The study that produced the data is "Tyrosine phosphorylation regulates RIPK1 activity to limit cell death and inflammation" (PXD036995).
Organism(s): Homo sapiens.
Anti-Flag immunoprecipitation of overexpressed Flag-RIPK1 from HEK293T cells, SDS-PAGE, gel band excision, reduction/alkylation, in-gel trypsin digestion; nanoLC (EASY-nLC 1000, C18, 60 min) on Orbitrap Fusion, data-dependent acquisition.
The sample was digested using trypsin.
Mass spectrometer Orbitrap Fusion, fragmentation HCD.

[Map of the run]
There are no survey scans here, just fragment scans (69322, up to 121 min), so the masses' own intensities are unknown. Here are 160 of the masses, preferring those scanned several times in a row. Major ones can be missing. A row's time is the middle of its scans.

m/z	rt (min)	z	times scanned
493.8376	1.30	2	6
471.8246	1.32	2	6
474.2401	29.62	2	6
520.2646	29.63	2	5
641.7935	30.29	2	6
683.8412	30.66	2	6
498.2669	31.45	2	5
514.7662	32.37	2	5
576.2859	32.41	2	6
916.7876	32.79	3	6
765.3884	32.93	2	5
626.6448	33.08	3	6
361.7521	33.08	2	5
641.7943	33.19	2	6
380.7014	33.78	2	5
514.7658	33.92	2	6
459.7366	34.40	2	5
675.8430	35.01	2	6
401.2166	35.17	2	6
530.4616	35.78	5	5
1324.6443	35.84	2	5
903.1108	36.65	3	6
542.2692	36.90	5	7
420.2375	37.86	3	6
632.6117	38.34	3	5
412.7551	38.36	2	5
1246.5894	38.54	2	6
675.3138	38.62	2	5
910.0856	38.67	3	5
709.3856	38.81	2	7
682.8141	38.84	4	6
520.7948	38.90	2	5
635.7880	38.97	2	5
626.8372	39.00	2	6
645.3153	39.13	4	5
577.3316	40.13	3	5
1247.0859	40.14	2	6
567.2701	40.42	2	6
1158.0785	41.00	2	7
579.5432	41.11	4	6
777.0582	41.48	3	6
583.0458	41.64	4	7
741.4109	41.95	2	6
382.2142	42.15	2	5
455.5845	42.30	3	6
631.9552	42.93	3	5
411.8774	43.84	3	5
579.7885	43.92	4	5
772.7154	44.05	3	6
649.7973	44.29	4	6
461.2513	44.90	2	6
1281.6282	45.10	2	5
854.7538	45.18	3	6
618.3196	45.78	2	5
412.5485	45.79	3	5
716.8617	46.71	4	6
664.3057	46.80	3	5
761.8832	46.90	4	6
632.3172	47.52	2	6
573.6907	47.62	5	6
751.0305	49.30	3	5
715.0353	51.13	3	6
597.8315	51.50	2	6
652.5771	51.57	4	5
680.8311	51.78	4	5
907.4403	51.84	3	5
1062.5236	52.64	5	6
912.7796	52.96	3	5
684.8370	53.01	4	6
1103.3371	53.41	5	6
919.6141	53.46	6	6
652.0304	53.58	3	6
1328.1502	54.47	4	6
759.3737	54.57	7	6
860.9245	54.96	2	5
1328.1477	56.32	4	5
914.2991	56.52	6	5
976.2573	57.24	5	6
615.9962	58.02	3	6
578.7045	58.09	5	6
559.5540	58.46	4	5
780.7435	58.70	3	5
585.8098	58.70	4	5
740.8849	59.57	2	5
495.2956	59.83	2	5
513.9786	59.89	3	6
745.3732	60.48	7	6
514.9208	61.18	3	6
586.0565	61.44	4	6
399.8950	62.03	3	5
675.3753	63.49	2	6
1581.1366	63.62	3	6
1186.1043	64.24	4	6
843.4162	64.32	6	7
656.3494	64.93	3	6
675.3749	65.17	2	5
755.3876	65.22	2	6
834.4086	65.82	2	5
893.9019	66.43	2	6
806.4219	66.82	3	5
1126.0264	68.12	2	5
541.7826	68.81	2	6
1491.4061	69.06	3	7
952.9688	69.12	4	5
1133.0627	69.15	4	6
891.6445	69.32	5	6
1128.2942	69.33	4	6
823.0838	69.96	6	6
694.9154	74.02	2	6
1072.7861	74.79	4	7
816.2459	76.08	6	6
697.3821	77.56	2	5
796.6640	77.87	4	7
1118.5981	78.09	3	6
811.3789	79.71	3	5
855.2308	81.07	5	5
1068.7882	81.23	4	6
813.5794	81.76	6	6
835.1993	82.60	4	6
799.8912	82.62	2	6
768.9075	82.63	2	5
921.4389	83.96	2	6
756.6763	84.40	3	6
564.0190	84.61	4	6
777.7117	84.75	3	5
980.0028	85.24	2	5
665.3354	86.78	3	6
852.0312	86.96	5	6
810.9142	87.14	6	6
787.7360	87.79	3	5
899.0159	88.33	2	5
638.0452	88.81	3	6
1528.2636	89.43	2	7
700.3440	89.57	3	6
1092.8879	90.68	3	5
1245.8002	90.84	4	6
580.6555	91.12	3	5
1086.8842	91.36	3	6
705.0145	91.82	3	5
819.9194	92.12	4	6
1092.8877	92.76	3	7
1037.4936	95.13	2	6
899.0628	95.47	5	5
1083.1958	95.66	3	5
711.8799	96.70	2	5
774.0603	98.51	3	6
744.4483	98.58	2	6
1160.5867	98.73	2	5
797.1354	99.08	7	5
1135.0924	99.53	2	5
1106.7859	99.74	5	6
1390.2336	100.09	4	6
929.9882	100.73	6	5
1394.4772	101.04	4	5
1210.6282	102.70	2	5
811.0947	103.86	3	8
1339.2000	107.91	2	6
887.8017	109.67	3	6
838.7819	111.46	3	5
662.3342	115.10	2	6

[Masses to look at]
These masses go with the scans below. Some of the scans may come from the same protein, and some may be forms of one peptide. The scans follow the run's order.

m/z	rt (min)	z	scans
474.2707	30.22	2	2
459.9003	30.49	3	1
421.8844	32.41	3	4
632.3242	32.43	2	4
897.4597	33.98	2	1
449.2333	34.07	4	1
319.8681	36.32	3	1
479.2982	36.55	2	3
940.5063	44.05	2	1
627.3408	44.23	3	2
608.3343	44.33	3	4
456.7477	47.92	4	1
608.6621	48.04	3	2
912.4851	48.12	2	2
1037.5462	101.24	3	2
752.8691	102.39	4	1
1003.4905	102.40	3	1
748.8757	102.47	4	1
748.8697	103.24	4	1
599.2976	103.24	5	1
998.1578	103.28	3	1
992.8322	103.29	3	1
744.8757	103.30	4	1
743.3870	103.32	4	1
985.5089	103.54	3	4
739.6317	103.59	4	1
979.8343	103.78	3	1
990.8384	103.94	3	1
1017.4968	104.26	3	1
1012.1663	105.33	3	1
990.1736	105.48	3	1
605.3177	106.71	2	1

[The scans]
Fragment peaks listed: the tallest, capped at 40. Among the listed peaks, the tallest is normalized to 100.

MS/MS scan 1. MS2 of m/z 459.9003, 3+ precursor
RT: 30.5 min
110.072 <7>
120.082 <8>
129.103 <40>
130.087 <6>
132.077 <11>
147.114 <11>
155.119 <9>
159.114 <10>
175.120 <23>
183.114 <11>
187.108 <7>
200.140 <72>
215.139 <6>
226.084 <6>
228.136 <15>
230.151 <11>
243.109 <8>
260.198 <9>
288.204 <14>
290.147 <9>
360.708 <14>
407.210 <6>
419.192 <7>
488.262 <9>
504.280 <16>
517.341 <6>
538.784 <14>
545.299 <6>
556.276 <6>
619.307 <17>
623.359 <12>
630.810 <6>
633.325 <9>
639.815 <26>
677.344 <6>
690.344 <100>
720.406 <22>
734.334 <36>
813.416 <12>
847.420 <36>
Ions assigned:
175.120,y1+ +R
290.147,y2+ +D
419.192,y3+ +E
619.307,y5+ +SI
734.334,y6+ +D
847.420,y7+ +I
488.262,y8++ +K
538.784,y9++ +T
639.815,y11++ +SD
187.108,b2+ +VS
630.810,y11-H2O++
159.114,a2+
Potential peptides:
- VSDTKIDSIEDR 99%
From: FAS-associated death domain protein (FADD, Q13158)

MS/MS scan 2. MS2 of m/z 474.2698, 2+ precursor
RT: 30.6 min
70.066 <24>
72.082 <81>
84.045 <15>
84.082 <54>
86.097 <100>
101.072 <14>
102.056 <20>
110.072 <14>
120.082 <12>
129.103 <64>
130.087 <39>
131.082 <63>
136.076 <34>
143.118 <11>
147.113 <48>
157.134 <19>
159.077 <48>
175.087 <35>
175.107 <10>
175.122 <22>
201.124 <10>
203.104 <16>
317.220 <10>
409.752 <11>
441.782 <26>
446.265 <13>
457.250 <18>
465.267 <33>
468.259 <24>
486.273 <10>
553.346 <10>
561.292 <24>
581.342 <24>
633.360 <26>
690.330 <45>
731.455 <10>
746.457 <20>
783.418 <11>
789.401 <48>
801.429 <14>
Ions assigned:
147.113,y1+ +K
731.455,y5+
409.752,y6++ +S
486.273,b4+
801.429,b6+ +IW[+15.9949]
129.103,y1-H2O+
130.087,y1-NH3+
468.259,b4-H2O+
581.342,b5-H2O+
783.418,b6-H2O+
102.056,a1+
465.267,parent-H2O++
84.045,immonium E-H2O
84.082,immonium K-NH3
86.097,immonium L/I
Potential peptides:
- ESLRIW[+15.9949]K 75%
From: FAS-associated death domain protein (FADD, Q13158), if the peptide is right

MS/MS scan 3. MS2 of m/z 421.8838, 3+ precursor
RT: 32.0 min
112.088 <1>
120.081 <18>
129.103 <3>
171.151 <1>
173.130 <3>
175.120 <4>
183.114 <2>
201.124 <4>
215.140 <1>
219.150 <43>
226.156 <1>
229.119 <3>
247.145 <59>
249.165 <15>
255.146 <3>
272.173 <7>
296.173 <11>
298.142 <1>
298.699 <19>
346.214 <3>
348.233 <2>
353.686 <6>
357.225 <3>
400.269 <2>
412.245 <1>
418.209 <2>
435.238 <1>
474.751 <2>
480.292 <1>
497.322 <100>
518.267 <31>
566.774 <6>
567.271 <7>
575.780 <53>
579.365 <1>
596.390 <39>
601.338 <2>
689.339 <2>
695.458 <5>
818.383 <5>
Ions assigned:
175.120,y1+ +R
272.173,y2+ +P
435.238,y3+ +Y
296.173,y4++ +R
353.686,y5++ +D
418.209,y6++ +E
474.751,y7++ +I
518.267,y8++ +S
575.780,y9++ +D
229.119,b2+ +ID
255.146,y2-NH3+
689.339,y5-NH3+
818.383,y6-NH3+
566.774,y9-H2O++
567.271,y9-NH3++
298.142,b3-H2O+
201.124,a2+
112.088,immonium R-NH3
Potential peptides:
- IDSIEDRYPR 99%
From: FAS-associated death domain protein (FADD, Q13158)
Likely co-fragmented peptide: FVVPKPR/2 at m/z 421.77, with b2+ 247.145, b3+ 346.214, y3+ 400.269, y4+ 497.322, y5+ 596.390, y6+ 695.458

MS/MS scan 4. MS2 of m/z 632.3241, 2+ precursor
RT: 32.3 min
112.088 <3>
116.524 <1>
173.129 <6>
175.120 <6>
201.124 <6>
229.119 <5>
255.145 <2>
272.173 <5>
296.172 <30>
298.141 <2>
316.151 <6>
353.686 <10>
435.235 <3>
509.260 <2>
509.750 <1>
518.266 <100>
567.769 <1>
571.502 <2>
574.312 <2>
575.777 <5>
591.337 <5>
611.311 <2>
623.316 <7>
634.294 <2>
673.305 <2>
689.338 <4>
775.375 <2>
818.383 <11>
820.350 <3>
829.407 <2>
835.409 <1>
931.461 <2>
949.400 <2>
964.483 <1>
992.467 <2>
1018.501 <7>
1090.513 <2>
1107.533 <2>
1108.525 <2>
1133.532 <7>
The same neutral mass as scan 3, at another charge and at about the same time. Shared peaks include scan 3's b2+, y1+, y2+, y3+, y5++, y8++ and y9++.
Ions assigned:
175.120,y1+ +R
272.173,y2+ +P
435.235,y3+ +Y
591.337,y4+ +R
353.686,y5++ +D
835.409,y6+ +E
518.266,y8++ +SI
575.777,y9++ +D
229.119,b2+ +ID
316.151,b3+ +S
673.305,b6+ +IED
829.407,b7+ +R
992.467,b8+ +Y
255.145,y2-NH3+
574.312,y4-NH3+
689.338,y5-NH3+
818.383,y6-NH3+
931.461,y7-NH3+
1018.501,y8-NH3+
509.260,y8-H2O++
509.750,y8-NH3++
1133.532,y9-NH3+
298.141,b3-H2O+
201.124,a2+
623.316,parent-H2O++
112.088,immonium R-NH3
Potential peptides:
- IDSIEDRYPR 99%
From: FAS-associated death domain protein (FADD, Q13158)

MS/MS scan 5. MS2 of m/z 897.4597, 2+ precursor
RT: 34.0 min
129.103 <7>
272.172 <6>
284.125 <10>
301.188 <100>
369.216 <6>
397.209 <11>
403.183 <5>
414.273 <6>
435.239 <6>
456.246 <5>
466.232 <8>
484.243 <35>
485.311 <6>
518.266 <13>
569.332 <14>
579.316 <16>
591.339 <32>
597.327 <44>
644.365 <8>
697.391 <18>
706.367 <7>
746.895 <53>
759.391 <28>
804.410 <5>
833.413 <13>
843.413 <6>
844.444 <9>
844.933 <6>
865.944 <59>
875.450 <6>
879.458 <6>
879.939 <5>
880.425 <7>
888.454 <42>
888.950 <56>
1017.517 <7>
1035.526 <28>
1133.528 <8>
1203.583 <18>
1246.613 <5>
Compared with scan 1, the neutral mass is about 416.23 Da heavier. Moved by the same mass, divided by the ion's charge: scan 1's y1+ to 591.339 (y4+ here), y2+ to 706.367 (y5+ here), y5+ to 1035.526 (y8+ here), y9++ to 746.895 (y12++ here).
Ions assigned:
272.172,y2+ +PR
435.239,y3+ +Y
591.339,y4+ +R
706.367,y5+ +D
1035.526,y8+ +SIE
518.266,y8++
746.895,y12++
804.410,y13++ +D
403.183,b4+
644.365,b6+ +KI
759.391,b7+ +D
1203.583,b11+
466.232,y7-NH3++
1017.517,y8-H2O+
1133.528,y9-NH3+
1246.613,y10-NH3+
284.125,b3-H2O+
888.454,parent-H2O++
888.950,parent-NH3++
Potential peptides:
- VSDTKIDSIEDRYPR 99%
From: FAS-associated death domain protein (FADD, Q13158)

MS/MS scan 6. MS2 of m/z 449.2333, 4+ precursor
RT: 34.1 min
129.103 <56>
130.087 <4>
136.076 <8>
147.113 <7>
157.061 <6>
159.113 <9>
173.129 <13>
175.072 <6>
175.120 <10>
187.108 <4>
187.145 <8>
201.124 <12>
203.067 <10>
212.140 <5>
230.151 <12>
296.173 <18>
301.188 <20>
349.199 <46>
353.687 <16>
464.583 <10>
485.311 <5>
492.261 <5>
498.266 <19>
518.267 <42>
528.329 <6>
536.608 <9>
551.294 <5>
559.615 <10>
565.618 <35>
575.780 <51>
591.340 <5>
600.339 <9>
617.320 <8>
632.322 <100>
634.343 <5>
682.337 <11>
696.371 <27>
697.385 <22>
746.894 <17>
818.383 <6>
Same neutral mass as scan 5, in a different charge state and at about the same time. The peaks in common include scan 5's y4+, y8++ and y12++.
Ions assigned:
175.120,y1+ +R
591.340,y4+ +RYP
296.173,y4++
353.687,y5++ +D
518.267,y8++ +SIE
575.780,y9++ +D
632.322,y10++ +I
696.371,y11++ +K
464.583,y11+++
746.894,y12++ +T
498.266,y12+++
536.608,y13+++ +D
565.618,y14+++ +S
187.108,b2+ +VS
818.383,y6-NH3+
159.113,a2+
173.129,internal SI-CO
175.072,internal SD-CO
201.124,internal SI
203.067,internal SD
212.140,internal TK-H2O
230.151,internal TK
136.076,immonium Y
Potential peptides:
- VSDTKIDSIEDRYPR 99%
From: FAS-associated death domain protein (FADD, Q13158)

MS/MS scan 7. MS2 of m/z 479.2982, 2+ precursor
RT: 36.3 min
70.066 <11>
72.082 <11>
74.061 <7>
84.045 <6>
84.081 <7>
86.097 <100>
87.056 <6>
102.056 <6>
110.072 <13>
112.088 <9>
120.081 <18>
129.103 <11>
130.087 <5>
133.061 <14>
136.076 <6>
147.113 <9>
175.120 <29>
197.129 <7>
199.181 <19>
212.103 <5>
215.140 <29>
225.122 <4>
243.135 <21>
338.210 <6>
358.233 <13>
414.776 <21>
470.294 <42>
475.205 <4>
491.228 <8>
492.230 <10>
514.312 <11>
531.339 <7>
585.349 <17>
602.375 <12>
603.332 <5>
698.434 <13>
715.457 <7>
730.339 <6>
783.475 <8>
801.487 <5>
Ions assigned:
175.120,y1+ +R
531.339,y4+ +SLR
602.375,y5+ +A
715.457,y6+ +L
358.233,y6++
414.776,y7++ +L
243.135,b2+ +EL
783.475,b7+
514.312,y4-NH3+
585.349,y5-NH3+
698.434,y6-NH3+
225.122,b2-H2O+
338.210,b3-H2O+
102.056,a1+
215.140,a2+
470.294,parent-H2O++
84.045,immonium E-H2O
86.097,immonium L/I
112.088,immonium R-NH3
Potential peptides:
- ELLASLRR 70%
- ELIATVRR 25%
The fragments do not clearly separate these candidates.
From: FAS-associated death domain protein (FADD, Q13158), if the peptide is right

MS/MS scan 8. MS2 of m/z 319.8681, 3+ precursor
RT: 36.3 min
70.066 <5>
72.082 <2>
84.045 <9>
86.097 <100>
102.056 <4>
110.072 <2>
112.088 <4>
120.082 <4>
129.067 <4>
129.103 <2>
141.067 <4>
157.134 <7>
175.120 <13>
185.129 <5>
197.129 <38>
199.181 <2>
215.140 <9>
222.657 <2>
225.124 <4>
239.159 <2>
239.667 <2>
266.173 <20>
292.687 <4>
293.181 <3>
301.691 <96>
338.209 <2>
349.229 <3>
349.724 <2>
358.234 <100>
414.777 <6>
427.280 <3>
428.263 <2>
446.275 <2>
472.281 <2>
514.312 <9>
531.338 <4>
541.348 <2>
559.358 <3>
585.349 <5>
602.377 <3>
Ions assigned:
175.120,y1+ +R
222.657,y3++ +LR
531.338,y4+ +S
266.173,y4++
602.377,y5+ +A
301.691,y5++
358.234,y6++ +L
239.159,y6+++
414.777,y7++ +L
427.280,y3-NH3+
514.312,y4-NH3+
585.349,y5-NH3+
292.687,y5-H2O++
293.181,y5-NH3++
349.229,y6-H2O++
349.724,y6-NH3++
225.124,b2-H2O+
338.209,b3-H2O+
102.056,a1+
215.140,a2+
157.134,internal LA-CO
185.129,internal LA
428.263,internal ASLR
84.045,immonium E-H2O
86.097,immonium L/I
112.088,immonium R-NH3
Potential peptides:
- ELLASLRR 98%
From: FAS-associated death domain protein (FADD, Q13158)

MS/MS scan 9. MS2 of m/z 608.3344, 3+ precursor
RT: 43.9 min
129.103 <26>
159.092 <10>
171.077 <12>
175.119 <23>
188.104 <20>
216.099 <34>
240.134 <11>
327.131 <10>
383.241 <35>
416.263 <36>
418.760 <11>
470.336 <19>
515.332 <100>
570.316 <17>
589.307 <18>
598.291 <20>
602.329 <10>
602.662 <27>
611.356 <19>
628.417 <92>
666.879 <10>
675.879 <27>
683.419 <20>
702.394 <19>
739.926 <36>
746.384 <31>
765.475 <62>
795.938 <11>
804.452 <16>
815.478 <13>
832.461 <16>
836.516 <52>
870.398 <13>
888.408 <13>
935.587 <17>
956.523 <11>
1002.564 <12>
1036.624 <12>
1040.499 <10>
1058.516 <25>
Ions assigned:
175.119,y1+ +R
416.263,y4+ +GAL
515.332,y5+ +V
628.417,y6+ +L
765.475,y7+ +H
383.241,y7++
836.516,y8+ +A
418.760,y8++
935.587,y9+ +V
1036.624,y10+ +T
611.356,y12++ +NA
675.879,y13++ +E
739.926,y14++ +K
804.452,y15++ +E
570.316,y16+++ +T
216.099,b2+ +NT
888.408,b8+
1058.516,b10+ +VA
598.291,b11++ +H
666.879,y13-H2O++
795.938,y15-NH3++
327.131,b3-H2O+
870.398,b8-H2O+
1040.499,b10-H2O+
188.104,a2+
602.329,parent-H2O+++
602.662,parent-NH3+++
Potential peptides:
- NTEKENATVAHLVGALR 99%
From: FAS-associated death domain protein (FADD, Q13158)

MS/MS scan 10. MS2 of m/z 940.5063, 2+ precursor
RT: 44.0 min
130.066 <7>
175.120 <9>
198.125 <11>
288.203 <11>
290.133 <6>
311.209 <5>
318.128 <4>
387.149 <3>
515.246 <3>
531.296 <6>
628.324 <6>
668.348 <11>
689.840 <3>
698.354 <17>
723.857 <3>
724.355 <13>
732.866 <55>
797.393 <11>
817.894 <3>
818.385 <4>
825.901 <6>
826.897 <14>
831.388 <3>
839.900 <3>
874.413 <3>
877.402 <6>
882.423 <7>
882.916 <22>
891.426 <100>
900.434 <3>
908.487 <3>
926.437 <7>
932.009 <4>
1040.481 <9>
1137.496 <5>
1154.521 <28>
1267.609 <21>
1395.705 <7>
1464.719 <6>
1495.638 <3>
Ions assigned: no ion series assigned
Potential peptides: unidentified

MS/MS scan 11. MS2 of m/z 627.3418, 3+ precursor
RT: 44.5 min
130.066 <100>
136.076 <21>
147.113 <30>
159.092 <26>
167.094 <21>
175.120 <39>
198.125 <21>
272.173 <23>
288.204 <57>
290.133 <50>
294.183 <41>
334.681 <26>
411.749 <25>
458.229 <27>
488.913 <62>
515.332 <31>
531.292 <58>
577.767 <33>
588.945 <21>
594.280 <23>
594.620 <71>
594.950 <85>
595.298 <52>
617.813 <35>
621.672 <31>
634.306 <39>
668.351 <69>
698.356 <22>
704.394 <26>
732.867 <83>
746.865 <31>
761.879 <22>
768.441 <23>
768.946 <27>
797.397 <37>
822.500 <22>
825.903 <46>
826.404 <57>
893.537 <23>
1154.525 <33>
Against scan 9, the neutral mass is about 57.02 Da heavier. Shared peaks include that scan's y1+ and y5+. Shifted by that mass, divided by the ion's charge: that scan's y7+ to 822.500, y7++ to 411.749, y8+ to 893.537, y13++ to 704.394, y14++ to 768.441.
Ions assigned:
175.120,y1+ +R
288.204,y2+ +L
515.332,y5+ +VGA
822.500,y7+ +H[+57.0215]L
411.749,y7++
893.537,y8+ +A
704.394,y13++
768.441,y14++ +K
621.672,parent-NH3+++
768.946,y14++ isotope
Potential peptides:
- NTEKENATVAH[+57.0215]LVGALR 75%
From: FAS-associated death domain protein (FADD, Q13158), if the peptide is right

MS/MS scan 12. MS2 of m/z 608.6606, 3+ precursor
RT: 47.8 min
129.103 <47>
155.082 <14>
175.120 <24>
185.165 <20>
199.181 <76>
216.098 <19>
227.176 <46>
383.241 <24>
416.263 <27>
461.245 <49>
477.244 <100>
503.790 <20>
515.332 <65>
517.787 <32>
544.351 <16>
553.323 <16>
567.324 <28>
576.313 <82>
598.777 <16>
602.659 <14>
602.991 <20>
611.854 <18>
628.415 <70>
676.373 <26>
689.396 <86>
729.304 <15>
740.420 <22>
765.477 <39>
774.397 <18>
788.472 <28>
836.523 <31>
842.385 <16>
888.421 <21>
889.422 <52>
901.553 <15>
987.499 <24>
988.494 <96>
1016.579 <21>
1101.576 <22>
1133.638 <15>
Relative to scan 9, the neutral mass is about 0.98 Da heavier. Recurring here: scan 9's b2+, y1+, y4+, y5+, y6+, y7+ and y7++. Moved by the same mass, divided by the ion's charge: scan 9's b11++ to 598.777, y12++ to 611.854, y13++ to 676.373, y14++ to 740.420.
Ions assigned:
175.120,y1+ +R
416.263,y4+ +GAL
515.332,y5+ +V
628.415,y6+ +L
765.477,y7+ +H
383.241,y7++
611.854,y12++
676.373,y13++ +E
740.420,y14++ +K
216.098,b2+ +NT
598.777,b11++
602.659,parent-H2O+++
602.991,parent-NH3+++
Potential peptides:
- NTEKEN[+0.9840]ATVAHLVGALR 85%
From: FAS-associated death domain protein (FADD, Q13158)

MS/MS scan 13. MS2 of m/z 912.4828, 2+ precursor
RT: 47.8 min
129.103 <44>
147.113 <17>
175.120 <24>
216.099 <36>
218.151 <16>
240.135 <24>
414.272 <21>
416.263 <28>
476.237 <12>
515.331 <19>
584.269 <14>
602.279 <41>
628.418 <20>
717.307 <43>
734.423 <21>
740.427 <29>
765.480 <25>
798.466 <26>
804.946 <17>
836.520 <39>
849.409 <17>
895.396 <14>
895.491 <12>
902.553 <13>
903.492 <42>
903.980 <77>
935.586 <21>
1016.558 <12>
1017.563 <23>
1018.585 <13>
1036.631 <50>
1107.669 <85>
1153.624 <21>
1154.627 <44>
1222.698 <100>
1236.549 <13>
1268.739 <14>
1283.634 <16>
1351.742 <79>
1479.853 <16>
Same neutral mass as scan 12, at another charge and at about the same time. Recurring here: that scan's b2+, y1+, y4+, y5+, y6+, y7+ and y14++.
Ions assigned:
175.120,y1+ +R
416.263,y4+ +GAL
515.331,y5+ +V
628.418,y6+ +L
765.480,y7+ +H
836.520,y8+ +A
935.586,y9+ +V
1036.631,y10+ +T
1107.669,y11+ +A
1222.698,y12+ +N[+0.9840]
1351.742,y13+ +E
1479.853,y14+ +K
740.427,y14++
804.946,y15++ +E
216.099,b2+ +NT
602.279,b5+ +EKE
717.307,b6+ +N[+0.9840]
584.269,b5-H2O+
903.492,parent-H2O++
903.980,parent-NH3++
Potential peptides:
- NTEKEN[+0.9840]ATVAHLVGALR 99%
From: FAS-associated death domain protein (FADD, Q13158)

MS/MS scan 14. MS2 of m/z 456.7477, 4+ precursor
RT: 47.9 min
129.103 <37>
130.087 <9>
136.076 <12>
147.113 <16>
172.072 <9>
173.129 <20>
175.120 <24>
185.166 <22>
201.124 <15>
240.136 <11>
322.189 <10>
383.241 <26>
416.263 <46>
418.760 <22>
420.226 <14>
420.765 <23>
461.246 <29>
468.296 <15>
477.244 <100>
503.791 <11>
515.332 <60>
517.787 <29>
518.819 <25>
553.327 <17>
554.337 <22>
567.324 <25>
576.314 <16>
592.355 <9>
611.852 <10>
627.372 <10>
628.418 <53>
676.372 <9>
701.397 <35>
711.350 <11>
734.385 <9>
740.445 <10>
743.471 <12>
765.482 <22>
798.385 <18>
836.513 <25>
The same neutral mass as scan 12, in a different charge state and at about the same time. The peaks in common include that scan's y1+, y4+, y5+, y6+, y7+, y7++, y12++ and y13++.
Ions assigned:
175.120,y1+ +R
416.263,y4+ +GAL
515.332,y5+ +V
628.418,y6+ +L
765.482,y7+ +H
383.241,y7++
836.513,y8+ +A
418.760,y8++
468.296,y9++ +V
518.819,y10++ +T
554.337,y11++ +A
611.852,y12++ +N[+0.9840]
676.372,y13++ +E
173.129,internal TV-CO
201.124,internal TV
322.189,internal AHL
Potential peptides:
- NTEKEN[+0.9840]ATVAHLVGALR 98%
From: FAS-associated death domain protein (FADD, Q13158)

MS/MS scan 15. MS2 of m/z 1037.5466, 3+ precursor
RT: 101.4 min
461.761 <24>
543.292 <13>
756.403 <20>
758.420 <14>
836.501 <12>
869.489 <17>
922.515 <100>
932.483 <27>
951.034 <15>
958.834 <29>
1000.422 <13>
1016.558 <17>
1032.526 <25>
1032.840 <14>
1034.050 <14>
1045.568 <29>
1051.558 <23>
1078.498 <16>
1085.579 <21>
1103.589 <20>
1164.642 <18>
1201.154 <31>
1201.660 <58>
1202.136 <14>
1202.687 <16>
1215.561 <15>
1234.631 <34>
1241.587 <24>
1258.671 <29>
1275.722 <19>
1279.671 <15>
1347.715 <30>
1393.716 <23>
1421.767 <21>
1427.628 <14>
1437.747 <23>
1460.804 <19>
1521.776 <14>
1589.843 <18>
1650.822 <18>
Ions assigned:
922.515,y8+
461.761,y8++
1051.558,y9+ +E
1164.642,y10+ +L
1279.671,y11+ +D
1393.716,y12+ +N
1521.776,y13+ +Q
1650.822,y14+ +E
756.403,b7+
869.489,b8+ +L
1016.558,b9+ +F
1103.589,b10+ +S
1234.631,b11+ +M
1347.715,b12+ +L
1460.804,b13+ +L
1589.843,b14+ +E
1085.579,b10-H2O+
543.292,b10-H2O++
Potential peptides:
- RVQSGLDLFSMLLEQNDLEPGHTELLR 99%
From: FAS-associated death domain protein (FADD, Q13158)

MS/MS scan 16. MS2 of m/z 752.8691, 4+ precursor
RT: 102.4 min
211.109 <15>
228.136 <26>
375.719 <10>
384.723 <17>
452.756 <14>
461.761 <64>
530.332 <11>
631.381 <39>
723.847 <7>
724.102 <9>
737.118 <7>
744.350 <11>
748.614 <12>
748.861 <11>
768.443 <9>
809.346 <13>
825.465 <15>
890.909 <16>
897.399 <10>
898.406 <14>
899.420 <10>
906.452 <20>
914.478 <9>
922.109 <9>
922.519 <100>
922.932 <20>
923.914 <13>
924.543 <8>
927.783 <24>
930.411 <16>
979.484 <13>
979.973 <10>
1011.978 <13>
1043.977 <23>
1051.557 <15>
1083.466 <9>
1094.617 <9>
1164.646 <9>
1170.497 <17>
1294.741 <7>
Ions assigned:
530.332,y4+
631.381,y5+ +T
768.443,y6+ +H
384.723,y6++
825.465,y7+ +G
922.519,y8+ +P
461.761,y8++
1051.557,y9+ +E
1164.646,y10+ +L
927.783,y24+++
228.136,b2+ +VQ
375.719,y6-H2O++
452.756,y8-H2O++
211.109,b2-NH3+
748.614,parent-NH3++++
748.861,parent-NH3++++ isotope
Potential peptides:
- VQSGLDLFSM[+15.9949]LLEQNDLEPGHTELLR and a potassium ion in place of a proton (+37.956 Da), position not fixed by the fragments 40%
From: FAS-associated death domain protein (FADD, Q13158), if the peptide is right

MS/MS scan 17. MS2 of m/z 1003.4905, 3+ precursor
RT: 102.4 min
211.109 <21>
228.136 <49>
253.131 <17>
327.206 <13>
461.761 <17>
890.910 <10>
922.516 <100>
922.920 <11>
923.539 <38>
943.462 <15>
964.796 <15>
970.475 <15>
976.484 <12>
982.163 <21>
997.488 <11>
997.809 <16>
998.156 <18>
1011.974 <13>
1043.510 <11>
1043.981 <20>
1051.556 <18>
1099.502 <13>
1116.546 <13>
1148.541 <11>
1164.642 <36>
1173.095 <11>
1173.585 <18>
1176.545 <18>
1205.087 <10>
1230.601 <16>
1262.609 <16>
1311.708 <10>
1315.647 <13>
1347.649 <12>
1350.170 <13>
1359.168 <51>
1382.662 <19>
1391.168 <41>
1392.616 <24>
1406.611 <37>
Ions assigned:
922.516,y8+
461.761,y8++
1051.556,y9+ +E
1164.642,y10+ +L
1148.541,y19++
1205.087,y20++ +L
1262.609,y21++ +D
1347.649,y23++ +GL
1391.168,y24++ +S
228.136,b2+ +VQ
1116.546,y19-CH4SO++
1230.601,y21-CH4SO++
1315.647,y23-CH4SO++
1359.168,y24-CH4SO++
1382.662,y24-NH3++
211.109,b2-NH3+
982.163,parent-CH4SO+++
997.488,parent-H2O+++
997.809,parent-NH3+++
Potential peptides:
- VQSGLDLFSM[+15.9949]LLEQNDLEPGHTELLR with a calcium ion in place of two protons (+37.947 Da) (unlocalised) 40%
From: FAS-associated death domain protein (FADD, Q13158), if the peptide is right

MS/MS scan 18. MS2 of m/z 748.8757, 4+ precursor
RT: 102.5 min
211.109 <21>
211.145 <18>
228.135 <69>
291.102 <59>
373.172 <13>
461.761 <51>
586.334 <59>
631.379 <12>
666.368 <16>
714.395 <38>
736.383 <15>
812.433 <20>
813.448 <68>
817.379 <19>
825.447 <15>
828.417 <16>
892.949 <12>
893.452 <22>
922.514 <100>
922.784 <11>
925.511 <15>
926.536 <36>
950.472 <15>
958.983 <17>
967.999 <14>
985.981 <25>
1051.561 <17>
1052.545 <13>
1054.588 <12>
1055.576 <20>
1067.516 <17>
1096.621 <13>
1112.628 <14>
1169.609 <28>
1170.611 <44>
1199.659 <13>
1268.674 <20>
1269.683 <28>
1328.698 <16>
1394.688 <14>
Ions assigned:
631.379,y5+
922.514,y8+ +PGH
461.761,y8++
1051.561,y9+ +E
893.452,y15++
228.135,b2+ +VQ
211.109,b2-NH3+
373.172,internal SGLD
Potential peptides:
- VQSGLDLFSM[+15.9949]LLEQNDLEPGHTELLR and a sodium ion in place of a proton (+21.982 Da), position not fixed by the fragments 40%
From: FAS-associated death domain protein (FADD, Q13158), if the peptide is right

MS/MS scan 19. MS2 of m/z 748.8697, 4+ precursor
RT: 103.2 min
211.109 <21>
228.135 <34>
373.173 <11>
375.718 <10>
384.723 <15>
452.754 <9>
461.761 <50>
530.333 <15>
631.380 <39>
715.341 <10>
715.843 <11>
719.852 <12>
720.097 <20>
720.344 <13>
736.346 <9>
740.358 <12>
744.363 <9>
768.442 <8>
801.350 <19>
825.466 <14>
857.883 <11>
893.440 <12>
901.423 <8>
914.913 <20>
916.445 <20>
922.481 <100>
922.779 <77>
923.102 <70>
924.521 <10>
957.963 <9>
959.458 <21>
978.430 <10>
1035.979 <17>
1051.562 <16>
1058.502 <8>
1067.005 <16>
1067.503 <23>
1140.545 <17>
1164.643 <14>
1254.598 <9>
Compared with scan 15, this peptide measures about 118.17 Da lighter. Recurring here: scan 15's y8++, y9+ and y10+.
Ions assigned:
530.333,y4+
631.380,y5+ +T
768.442,y6+ +H
384.723,y6++
825.466,y7+ +G
461.761,y8++ +P
1051.562,y9+ +E
1164.643,y10+ +L
901.423,y15++
957.963,y16++ +L
1067.005,y18++ +SM
1140.545,y19++ +F
1254.598,y21++ +DL
893.440,y23+++ +GL
228.135,b2+ +VQ
375.718,y6-H2O++
452.754,y8-H2O++
1058.502,y18-NH3++
211.109,b2-NH3+
744.363,parent-H2O++++
373.173,internal SGLD
1067.503,y18++ isotope
Potential peptides:
- VQSGLDLFSMLLEQNDLEPGHTELLR with a calcium ion in place of two protons (+37.947 Da); the site is not settled 90%
From: FAS-associated death domain protein (FADD, Q13158)

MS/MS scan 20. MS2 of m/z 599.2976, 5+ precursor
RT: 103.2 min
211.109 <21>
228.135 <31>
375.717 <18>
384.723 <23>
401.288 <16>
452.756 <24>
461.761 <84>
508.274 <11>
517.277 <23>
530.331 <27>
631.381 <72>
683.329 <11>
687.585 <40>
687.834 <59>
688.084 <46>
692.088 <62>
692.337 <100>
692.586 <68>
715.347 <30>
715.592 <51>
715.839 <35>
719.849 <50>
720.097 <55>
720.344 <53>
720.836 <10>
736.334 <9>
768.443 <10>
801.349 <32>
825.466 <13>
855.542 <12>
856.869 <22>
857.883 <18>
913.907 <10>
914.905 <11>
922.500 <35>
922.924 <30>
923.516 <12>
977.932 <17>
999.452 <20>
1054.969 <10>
Ions assigned:
401.288,y3+ +LLR
530.331,y4+ +E
631.381,y5+ +T
768.443,y6+ +H
384.723,y6++
825.466,y7+ +G
461.761,y8++ +P
228.135,b2+ +VQ
375.717,y6-H2O++
452.756,y8-H2O++
517.277,y9-H2O++
211.109,b2-NH3+
Potential peptides:
- VQSGLDLFSMLLEQNDLEPGHTELLR plus a calcium ion in place of two protons (+37.947 Da), site not determined 40%
From: FAS-associated death domain protein (FADD, Q13158), if the peptide is right

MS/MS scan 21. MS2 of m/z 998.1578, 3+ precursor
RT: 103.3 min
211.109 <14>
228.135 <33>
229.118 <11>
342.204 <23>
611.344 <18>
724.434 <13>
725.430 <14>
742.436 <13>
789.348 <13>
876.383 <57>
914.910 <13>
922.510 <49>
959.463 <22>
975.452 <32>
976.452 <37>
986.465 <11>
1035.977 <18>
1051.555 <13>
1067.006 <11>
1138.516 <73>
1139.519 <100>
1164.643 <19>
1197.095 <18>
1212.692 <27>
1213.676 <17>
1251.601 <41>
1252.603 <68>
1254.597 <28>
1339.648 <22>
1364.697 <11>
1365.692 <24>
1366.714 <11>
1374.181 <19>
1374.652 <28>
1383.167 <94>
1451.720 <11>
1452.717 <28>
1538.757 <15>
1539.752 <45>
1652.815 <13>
Ions assigned:
922.510,y8+
1051.555,y9+ +E
1164.643,y10+ +L
1067.006,y18++
1254.597,y21++ +DLF
1339.648,y23++ +GL
1383.167,y24++ +S
228.135,b2+ +VQ
1374.652,y24-NH3++
211.109,b2-NH3+
342.204,internal LDL
Potential peptides:
- VQSGLDLFSMLLEQNDLEPGHTELLR, carrying a calcium ion in place of two protons (+37.947 Da) at an undetermined site 40%
From: FAS-associated death domain protein (FADD, Q13158), if the peptide is right

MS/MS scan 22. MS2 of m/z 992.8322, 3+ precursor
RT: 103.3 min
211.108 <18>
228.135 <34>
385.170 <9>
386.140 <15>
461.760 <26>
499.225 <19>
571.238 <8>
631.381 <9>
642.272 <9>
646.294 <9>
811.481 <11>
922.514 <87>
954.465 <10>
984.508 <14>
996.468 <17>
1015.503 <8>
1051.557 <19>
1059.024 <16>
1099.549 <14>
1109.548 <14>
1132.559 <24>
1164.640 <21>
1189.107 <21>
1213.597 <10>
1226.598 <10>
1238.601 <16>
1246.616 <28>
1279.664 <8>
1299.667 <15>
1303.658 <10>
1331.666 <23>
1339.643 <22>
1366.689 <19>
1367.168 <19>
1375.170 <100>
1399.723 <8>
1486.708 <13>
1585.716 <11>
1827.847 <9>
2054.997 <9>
Ions assigned:
631.381,y5+
922.514,y8+ +PGH
461.760,y8++
1051.557,y9+ +E
1164.640,y10+ +L
1279.664,y11+ +D
1015.503,y17++
1059.024,y18++ +S
1132.559,y19++ +F
1189.107,y20++ +L
1246.616,y21++ +D
1331.666,y23++ +GL
228.135,b2+ +VQ
2054.997,b18+
211.108,b2-NH3+
Potential peptides:
- VQSGLDLFSMLLEQNDLEPGHTELLR and a sodium ion in place of a proton (+21.982 Da), position not fixed by the fragments 40%
From: FAS-associated death domain protein (FADD, Q13158), if the peptide is right

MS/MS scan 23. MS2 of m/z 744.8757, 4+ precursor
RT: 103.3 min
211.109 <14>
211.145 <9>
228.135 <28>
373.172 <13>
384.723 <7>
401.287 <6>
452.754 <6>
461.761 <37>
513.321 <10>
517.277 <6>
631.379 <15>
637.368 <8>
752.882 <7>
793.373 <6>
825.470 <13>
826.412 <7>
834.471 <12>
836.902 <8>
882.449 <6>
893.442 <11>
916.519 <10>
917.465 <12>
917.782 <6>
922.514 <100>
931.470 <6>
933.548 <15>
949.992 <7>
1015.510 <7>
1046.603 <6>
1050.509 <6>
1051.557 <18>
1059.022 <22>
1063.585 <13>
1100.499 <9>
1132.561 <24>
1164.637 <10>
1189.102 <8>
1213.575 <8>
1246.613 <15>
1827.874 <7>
Against scan 19, this peptide measures about 15.98 Da lighter. Shared peaks include scan 19's b2+, y5+, y6++, y7+, y8++, y9+ and y10+. Shifted by that mass, divided by the ion's charge: that scan's y15++ to 893.442, y16++ to 949.992, y18++ to 1059.022, y19++ to 1132.561, y21++ to 1246.613.
Ions assigned:
401.287,y3+ +LLR
631.379,y5+ +TE
384.723,y6++ +H
825.470,y7+ +G
922.514,y8+ +P
461.761,y8++
1051.557,y9+ +E
1164.637,y10+ +L
836.902,y14++
893.442,y15++ +L
949.992,y16++ +L
1015.510,y17++ +M
1059.022,y18++ +S
1132.561,y19++ +F
1189.102,y20++ +L
1246.613,y21++ +D
228.135,b2+ +VQ
452.754,y8-H2O++
517.277,y9-H2O++
752.882,y13-NH3++
1050.509,y18-NH3++
211.109,b2-NH3+
373.172,internal SGLD
Potential peptides:
- VQSGLDLFSMLLEQNDLEPGHTELLR plus a sodium ion in place of a proton (+21.982 Da), site not determined 90%
From: FAS-associated death domain protein (FADD, Q13158)

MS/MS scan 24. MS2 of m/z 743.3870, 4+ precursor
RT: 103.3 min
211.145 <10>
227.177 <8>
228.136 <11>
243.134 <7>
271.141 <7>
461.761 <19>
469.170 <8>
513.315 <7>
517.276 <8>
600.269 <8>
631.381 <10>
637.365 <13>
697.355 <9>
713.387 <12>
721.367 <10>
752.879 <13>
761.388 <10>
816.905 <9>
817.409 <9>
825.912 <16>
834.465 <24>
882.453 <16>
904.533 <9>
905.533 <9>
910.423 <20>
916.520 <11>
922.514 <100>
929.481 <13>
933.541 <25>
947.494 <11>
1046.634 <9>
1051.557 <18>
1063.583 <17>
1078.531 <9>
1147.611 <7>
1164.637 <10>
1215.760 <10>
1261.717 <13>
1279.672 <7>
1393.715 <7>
Against scan 23, the neutral mass is about 5.95 Da lighter. Recurring here: that scan's b2+, y5+, y8+, y8++, y9+ and y10+.
Ions assigned:
631.381,y5+
922.514,y8+ +PGH
461.761,y8++
1051.557,y9+ +E
1164.637,y10+ +L
1279.672,y11+ +D
1393.715,y12+ +N
697.355,y12++
761.388,y13++ +Q
825.912,y14++ +E
882.453,y15++ +L
228.136,b2+ +VQ
713.387,b7+
947.494,b9+ +FS
517.276,y9-H2O++
1147.611,y10-NH3+
752.879,y13-NH3++
816.905,y14-H2O++
929.481,b9-H2O+
227.177,internal LL
243.134,internal LE
817.409,y14-H2O++ isotope
Potential peptides:
- VQSGLDLFSM[+15.9949]LLEQNDLEPGHTELLR 90%
From: FAS-associated death domain protein (FADD, Q13158)

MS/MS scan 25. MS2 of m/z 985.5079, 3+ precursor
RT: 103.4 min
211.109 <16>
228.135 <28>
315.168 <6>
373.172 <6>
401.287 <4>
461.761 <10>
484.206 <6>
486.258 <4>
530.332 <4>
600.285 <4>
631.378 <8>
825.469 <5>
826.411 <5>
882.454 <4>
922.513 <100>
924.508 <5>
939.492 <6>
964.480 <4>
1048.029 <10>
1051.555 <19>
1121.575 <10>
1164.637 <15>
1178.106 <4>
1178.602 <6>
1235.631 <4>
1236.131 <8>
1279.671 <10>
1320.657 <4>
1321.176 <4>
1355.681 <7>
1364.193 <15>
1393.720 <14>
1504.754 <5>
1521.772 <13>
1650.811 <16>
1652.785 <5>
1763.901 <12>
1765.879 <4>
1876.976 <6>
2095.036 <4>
Relative to scan 24, the neutral mass is about 16.02 Da lighter. The peaks in common include scan 24's y5+, y8+, y8++, y9+, y10+, y11+, y12+ and y15++.
Ions assigned:
401.287,y3+ +LLR
530.332,y4+ +E
631.378,y5+ +T
825.469,y7+ +GH
922.513,y8+ +P
461.761,y8++
1051.555,y9+ +E
1164.637,y10+ +L
1279.671,y11+ +D
1393.720,y12+ +N
1521.772,y13+ +Q
1650.811,y14+ +E
1763.901,y15+ +L
882.454,y15++
1876.976,y16+ +L
2095.036,y18+ +SM
1048.029,y18++
1121.575,y19++ +F
1178.106,y20++ +L
1235.631,y21++ +D
1320.657,y23++ +GL
1364.193,y24++ +S
228.135,b2+ +VQ
315.168,b3+ +S
1504.754,y13-NH3+
1355.681,y24-NH3++
211.109,b2-NH3+
373.172,internal SGLD
1178.602,y20++ isotope
1236.131,y21++ isotope
Potential peptides:
- VQSGLDLFSMLLEQNDLEPGHTELLR 99%
From: FAS-associated death domain protein (FADD, Q13158)

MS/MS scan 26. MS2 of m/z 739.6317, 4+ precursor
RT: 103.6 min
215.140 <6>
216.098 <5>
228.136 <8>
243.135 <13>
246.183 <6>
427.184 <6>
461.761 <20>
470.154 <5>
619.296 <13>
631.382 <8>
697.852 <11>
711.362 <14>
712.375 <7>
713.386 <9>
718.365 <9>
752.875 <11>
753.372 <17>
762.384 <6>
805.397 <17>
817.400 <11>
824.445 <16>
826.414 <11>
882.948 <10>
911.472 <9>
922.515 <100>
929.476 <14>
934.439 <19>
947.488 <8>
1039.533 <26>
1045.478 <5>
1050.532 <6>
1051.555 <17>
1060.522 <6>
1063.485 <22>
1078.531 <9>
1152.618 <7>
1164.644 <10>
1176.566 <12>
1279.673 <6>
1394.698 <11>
Compared with scan 25, the neutral mass is about 1.00 Da heavier. Recurring here: that scan's b2+, y5+, y8+, y8++, y9+, y10+ and y11+. Shifted by that mass, divided by the ion's charge: that scan's y12+ to 1394.698, y15++ to 882.948.
Ions assigned:
631.382,y5+
922.515,y8+ +PGH
461.761,y8++
1051.555,y9+ +E
1164.644,y10+ +L
1279.673,y11+ +D
1394.698,y12+ +N[+0.9840]
697.852,y12++
882.948,y15++ +LEQ
228.136,b2+ +VQ
713.386,b7+
947.488,b9+ +FS
1078.531,b10+ +M
752.875,y13-H2O++
753.372,y13-NH3++
817.400,y14-H2O++
929.476,b9-H2O+
1060.522,b10-H2O+
1050.532,a10+
215.140,internal LE-CO
216.098,internal QS
243.135,internal LE
Potential peptides:
- VQSGLDLFSMLLEQN[+0.9840]DLEPGHTELLR 90%
From: FAS-associated death domain protein (FADD, Q13158)

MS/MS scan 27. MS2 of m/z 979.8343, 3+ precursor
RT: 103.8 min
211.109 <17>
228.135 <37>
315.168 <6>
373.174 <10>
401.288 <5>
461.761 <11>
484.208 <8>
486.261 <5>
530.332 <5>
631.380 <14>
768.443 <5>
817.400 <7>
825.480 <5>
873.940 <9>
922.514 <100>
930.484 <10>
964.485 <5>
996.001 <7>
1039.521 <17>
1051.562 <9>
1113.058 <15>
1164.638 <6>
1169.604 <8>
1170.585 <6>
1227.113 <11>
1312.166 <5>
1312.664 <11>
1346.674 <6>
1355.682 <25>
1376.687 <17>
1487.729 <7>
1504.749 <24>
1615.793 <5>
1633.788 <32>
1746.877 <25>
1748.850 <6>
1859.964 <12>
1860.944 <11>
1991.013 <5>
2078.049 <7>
Relative to scan 25, the neutral mass is about 17.02 Da lighter. Shared peaks include that scan's b3+, y3+, y4+, y5+, y8+, y8++, y9+ and y10+. Moved by the same mass, divided by the ion's charge: scan 25's y12+ to 1376.687, y13+ to 1504.749, y14+ to 1633.788, y15+ to 1746.877, y15++ to 873.940.
Ions assigned:
401.288,y3+ +LLR
530.332,y4+ +E
631.380,y5+ +T
768.443,y6+ +H
922.514,y8+ +PG
461.761,y8++
1051.562,y9+ +E
1164.638,y10+ +L
1376.687,y12+ +N[-17.0265]D
1504.749,y13+ +Q
1633.788,y14+ +E
817.400,y14++
1746.877,y15+ +L
873.940,y15++
1859.964,y16+ +L
930.484,y16++
1991.013,y17+ +M
996.001,y17++
2078.049,y18+ +S
1039.521,y18++
1113.058,y19++ +F
1169.604,y20++ +L
1227.113,y21++ +D
1312.166,y23++ +GL
1355.682,y24++ +S
228.135,b2+ +VQ
315.168,b3+ +S
1487.729,y13-NH3+
1615.793,y14-H2O+
1346.674,y24-H2O++
211.109,b2-NH3+
373.174,internal SGLD
1312.664,y23++ isotope
Potential peptides:
- VQSGLDLFSMLLEQN[-17.0265]DLEPGHTELLR 70%
From: FAS-associated death domain protein (FADD, Q13158), if the peptide is right

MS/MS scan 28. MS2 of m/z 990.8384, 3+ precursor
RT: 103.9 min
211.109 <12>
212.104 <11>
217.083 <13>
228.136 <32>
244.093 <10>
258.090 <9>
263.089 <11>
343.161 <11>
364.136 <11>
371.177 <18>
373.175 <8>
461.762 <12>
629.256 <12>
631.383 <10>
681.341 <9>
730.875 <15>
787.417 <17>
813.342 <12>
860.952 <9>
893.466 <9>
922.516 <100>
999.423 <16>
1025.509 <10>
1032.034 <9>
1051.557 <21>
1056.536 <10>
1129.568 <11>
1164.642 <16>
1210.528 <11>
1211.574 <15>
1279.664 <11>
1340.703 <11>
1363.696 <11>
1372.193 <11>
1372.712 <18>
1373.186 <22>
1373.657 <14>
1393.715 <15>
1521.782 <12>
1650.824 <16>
The same neutral mass as scan 24, at another charge. Shared peaks include scan 24's b2+, y5+, y8+, y8++, y9+, y10+, y11+ and y12+.
Ions assigned:
631.383,y5+
922.516,y8+ +PGH
461.762,y8++
1051.557,y9+ +E
1164.642,y10+ +L
1279.664,y11+ +D
1393.715,y12+ +N
1521.782,y13+ +Q
1650.824,y14+ +E
1129.568,y19++
1372.193,y24++
228.136,b2+ +VQ
211.109,b2-NH3+
343.161,internal NDL
373.175,internal SGLD
Potential peptides:
- VQSGLDLFSM[+15.9949]LLEQNDLEPGHTELLR 90%
From: FAS-associated death domain protein (FADD, Q13158)

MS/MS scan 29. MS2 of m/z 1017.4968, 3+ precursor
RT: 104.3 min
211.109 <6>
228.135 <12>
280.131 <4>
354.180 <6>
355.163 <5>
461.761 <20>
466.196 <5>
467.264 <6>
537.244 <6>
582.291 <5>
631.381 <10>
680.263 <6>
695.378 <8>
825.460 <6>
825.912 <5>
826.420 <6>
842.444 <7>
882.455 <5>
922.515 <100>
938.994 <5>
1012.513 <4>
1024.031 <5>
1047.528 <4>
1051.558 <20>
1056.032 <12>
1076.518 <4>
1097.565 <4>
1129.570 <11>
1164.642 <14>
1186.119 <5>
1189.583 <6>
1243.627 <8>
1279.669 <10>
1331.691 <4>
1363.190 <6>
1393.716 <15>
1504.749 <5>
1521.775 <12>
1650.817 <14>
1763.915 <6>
Relative to scan 24, the neutral mass is about 79.95 Da heavier. The peaks in common include that scan's y8+, y8++, y9+, y10+, y11+, y12+, y14++ and y15++.
Ions assigned:
631.381,y5+
825.460,y7+ +GH
922.515,y8+ +P
461.761,y8++
1051.558,y9+ +E
1164.642,y10+ +L
1279.669,y11+ +D
1393.716,y12+ +N
1521.775,y13+ +Q
1650.817,y14+ +E
825.912,y14++
1763.915,y15+ +L
882.455,y15++
938.994,y16++ +L
1012.513,y17++ +M[+15.9949]
1056.032,y18++ +S
1129.570,y19++ +F
1186.119,y20++ +L
1243.627,y21++ +D
228.135,b2+ +VQ
680.263,b6+
1504.749,y13-NH3+
1024.031,y18-CH4SO++
1097.565,y19-CH4SO++
1363.190,y24-H3PO4++
211.109,b2-NH3+
354.180,b4-H3PO4+
467.264,b5-H3PO4+
582.291,b6-H3PO4+
695.378,b7-H3PO4+
842.444,b8-H3PO4+
1076.518,b10-H3PO4+
826.420,y14++ isotope
Potential peptides:
- VQS[+79.9663]GLDLFSM[+15.9949]LLEQNDLEPGHTELLR 98%
From: FAS-associated death domain protein (FADD, Q13158)

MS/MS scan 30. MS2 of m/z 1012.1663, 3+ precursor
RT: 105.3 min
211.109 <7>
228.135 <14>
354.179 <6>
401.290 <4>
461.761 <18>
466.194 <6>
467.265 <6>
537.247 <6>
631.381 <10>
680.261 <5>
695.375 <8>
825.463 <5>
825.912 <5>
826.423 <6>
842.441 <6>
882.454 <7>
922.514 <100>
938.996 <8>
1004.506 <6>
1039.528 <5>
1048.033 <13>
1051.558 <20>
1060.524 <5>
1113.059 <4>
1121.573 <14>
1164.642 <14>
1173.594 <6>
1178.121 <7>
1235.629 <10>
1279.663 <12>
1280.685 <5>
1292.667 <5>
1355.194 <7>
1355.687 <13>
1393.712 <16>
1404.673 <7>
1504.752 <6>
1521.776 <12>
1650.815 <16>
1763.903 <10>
Against scan 29, the neutral mass is about 15.99 Da lighter. Recurring here: that scan's y11+, y12+, y13+, y14+, y14++, y15+, y15++ and y16++. Moved by the same mass, divided by the ion's charge: that scan's y18++ to 1048.033, y19++ to 1121.573, y21++ to 1235.629.
Ions assigned:
401.290,y3+ +LLR
631.381,y5+ +TE
825.463,y7+ +GH
922.514,y8+ +P
461.761,y8++
1051.558,y9+ +E
1164.642,y10+ +L
1279.663,y11+ +D
1393.712,y12+ +N
1521.776,y13+ +Q
1650.815,y14+ +E
825.912,y14++
1763.903,y15+ +L
882.454,y15++
938.996,y16++ +L
1048.033,y18++ +SM
1121.573,y19++ +F
1235.629,y21++ +DL
228.135,b2+ +VQ
680.261,b6+
1504.752,y13-NH3+
1039.528,y18-NH3++
1113.059,y19-NH3++
1355.194,y24-H3PO4++
211.109,b2-NH3+
354.179,b4-H3PO4+
467.265,b5-H3PO4+
695.375,b7-H3PO4+
842.441,b8-H3PO4+
1060.524,b10-H3PO4+
1173.594,b11-H3PO4+
1355.687,y24-H3PO4++ isotope
Potential peptides:
- VQS[+79.9663]GLDLFSMLLEQNDLEPGHTELLR 98%
From: FAS-associated death domain protein (FADD, Q13158)

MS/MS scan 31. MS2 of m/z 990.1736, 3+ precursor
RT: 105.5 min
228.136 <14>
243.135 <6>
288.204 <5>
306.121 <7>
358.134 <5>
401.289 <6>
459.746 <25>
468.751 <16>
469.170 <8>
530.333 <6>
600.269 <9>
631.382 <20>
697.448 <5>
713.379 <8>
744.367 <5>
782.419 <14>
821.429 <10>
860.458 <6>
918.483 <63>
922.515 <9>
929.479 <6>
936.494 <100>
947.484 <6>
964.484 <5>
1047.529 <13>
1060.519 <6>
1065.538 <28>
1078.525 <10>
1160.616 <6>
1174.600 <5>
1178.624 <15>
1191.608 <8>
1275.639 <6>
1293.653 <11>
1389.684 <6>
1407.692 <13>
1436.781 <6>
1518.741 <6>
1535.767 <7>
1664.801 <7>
Ions assigned: no ion series assigned
Potential peptides: no peptide assigned

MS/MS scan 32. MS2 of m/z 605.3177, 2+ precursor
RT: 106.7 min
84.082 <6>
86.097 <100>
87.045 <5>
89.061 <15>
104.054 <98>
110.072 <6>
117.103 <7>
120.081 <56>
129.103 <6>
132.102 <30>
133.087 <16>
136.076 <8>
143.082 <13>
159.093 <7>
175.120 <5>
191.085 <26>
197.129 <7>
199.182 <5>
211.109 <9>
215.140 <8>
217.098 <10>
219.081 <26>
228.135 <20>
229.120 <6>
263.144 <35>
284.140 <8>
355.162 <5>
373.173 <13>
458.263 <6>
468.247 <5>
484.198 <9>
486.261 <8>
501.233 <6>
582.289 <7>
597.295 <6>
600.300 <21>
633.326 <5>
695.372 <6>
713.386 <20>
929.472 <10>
Ions assigned:
132.102,y1+ +L
263.144,y2+ +M
228.135,b2+ +VQ
600.300,b6+
713.386,b7+ +L
211.109,b2-NH3+
355.162,b4-NH3+
468.247,b5-NH3+
582.289,b6-H2O+
695.372,b7-H2O+
929.472,b9-H2O+
191.085,internal SM-CO
219.081,internal SM
229.120,internal LD
373.173,internal SGLD
86.097,immonium L/I
104.054,immonium M
120.081,immonium F
Potential peptides:
- VQSGLDLFSML 99%
From: FAS-associated death domain protein (FADD, Q13158)

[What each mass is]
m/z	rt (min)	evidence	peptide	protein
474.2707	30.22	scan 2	ESLRIW[+15.9949]K (uncertain)	FADD, if the peptide is right
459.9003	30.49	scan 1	VSDTKIDSIEDR	FADD
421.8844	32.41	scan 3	IDSIEDRYPR	FADD
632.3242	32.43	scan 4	IDSIEDRYPR	FADD
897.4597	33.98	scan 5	VSDTKIDSIEDRYPR	FADD
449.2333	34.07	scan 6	VSDTKIDSIEDRYPR	FADD
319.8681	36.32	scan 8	ELLASLRR	FADD
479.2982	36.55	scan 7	ELLASLRR (uncertain)	FADD, if the peptide is right
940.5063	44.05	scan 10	unassigned	-
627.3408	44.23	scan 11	NTEKENATVAH[+57.0215]LVGALR (uncertain)	FADD, if the peptide is right
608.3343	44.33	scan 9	NTEKENATVAHLVGALR	FADD
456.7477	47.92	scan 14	NTEKEN[+0.9840]ATVAHLVGALR	FADD
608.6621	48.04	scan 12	NTEKEN[+0.9840]ATVAHLVGALR	FADD
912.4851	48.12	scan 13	NTEKEN[+0.9840]ATVAHLVGALR	FADD
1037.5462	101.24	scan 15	RVQSGLDLFSMLLEQNDLEPGHTELLR	FADD
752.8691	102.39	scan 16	VQSGLDLFSM[+15.9949]LLEQNDLEPGHTELLR + a potassium ion in place of a proton (+37.956 Da) (site open) (only a guess)	FADD, if the peptide is right
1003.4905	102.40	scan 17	VQSGLDLFSM[+15.9949]LLEQNDLEPGHTELLR, carrying a calcium ion in place of two protons (+37.947 Da) at an undetermined site (only a guess)	FADD, if the peptide is right
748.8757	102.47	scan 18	VQSGLDLFSM[+15.9949]LLEQNDLEPGHTELLR, carrying a sodium ion in place of a proton (+21.982 Da) at an undetermined site (only a guess)	FADD, if the peptide is right
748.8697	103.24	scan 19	VQSGLDLFSMLLEQNDLEPGHTELLR with a calcium ion in place of two protons (+37.947 Da); the site is not settled	FADD
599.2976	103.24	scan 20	VQSGLDLFSMLLEQNDLEPGHTELLR plus a calcium ion in place of two protons (+37.947 Da), site not determined (only a guess)	FADD, if the peptide is right
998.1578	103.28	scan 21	VQSGLDLFSMLLEQNDLEPGHTELLR, carrying a calcium ion in place of two protons (+37.947 Da) at an undetermined site (only a guess)	FADD, if the peptide is right
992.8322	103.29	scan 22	VQSGLDLFSMLLEQNDLEPGHTELLR + a sodium ion in place of a proton (+21.982 Da) (site open) (only a guess)	FADD, if the peptide is right
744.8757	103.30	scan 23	VQSGLDLFSMLLEQNDLEPGHTELLR, carrying a sodium ion in place of a proton (+21.982 Da) at an undetermined site	FADD
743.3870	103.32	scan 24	VQSGLDLFSM[+15.9949]LLEQNDLEPGHTELLR	FADD
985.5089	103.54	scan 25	VQSGLDLFSMLLEQNDLEPGHTELLR	FADD
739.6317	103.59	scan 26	VQSGLDLFSMLLEQN[+0.9840]DLEPGHTELLR	FADD
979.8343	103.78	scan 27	VQSGLDLFSMLLEQN[-17.0265]DLEPGHTELLR (uncertain)	FADD, if the peptide is right
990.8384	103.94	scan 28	VQSGLDLFSM[+15.9949]LLEQNDLEPGHTELLR	FADD
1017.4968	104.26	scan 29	VQS[+79.9663]GLDLFSM[+15.9949]LLEQNDLEPGHTELLR	FADD
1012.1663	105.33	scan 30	VQS[+79.9663]GLDLFSMLLEQNDLEPGHTELLR	FADD
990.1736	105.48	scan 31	unassigned	-
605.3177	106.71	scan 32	VQSGLDLFSML	FADD

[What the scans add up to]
- Scans 1, 3, 4, 5, 6, 8, 9, 12, 13, 14, 15, 19, 23, 24, 25, 26, 28, 29, 30 and 32: 8 peptides of FAS-associated death domain protein (FADD, Q13158). These scans cover residues 38-72, 121-135 and 150-166 of its 208 residues. Scans 2, 7, 11, 16, 17, 18, 20, 21, 22 and 27 may belong here too.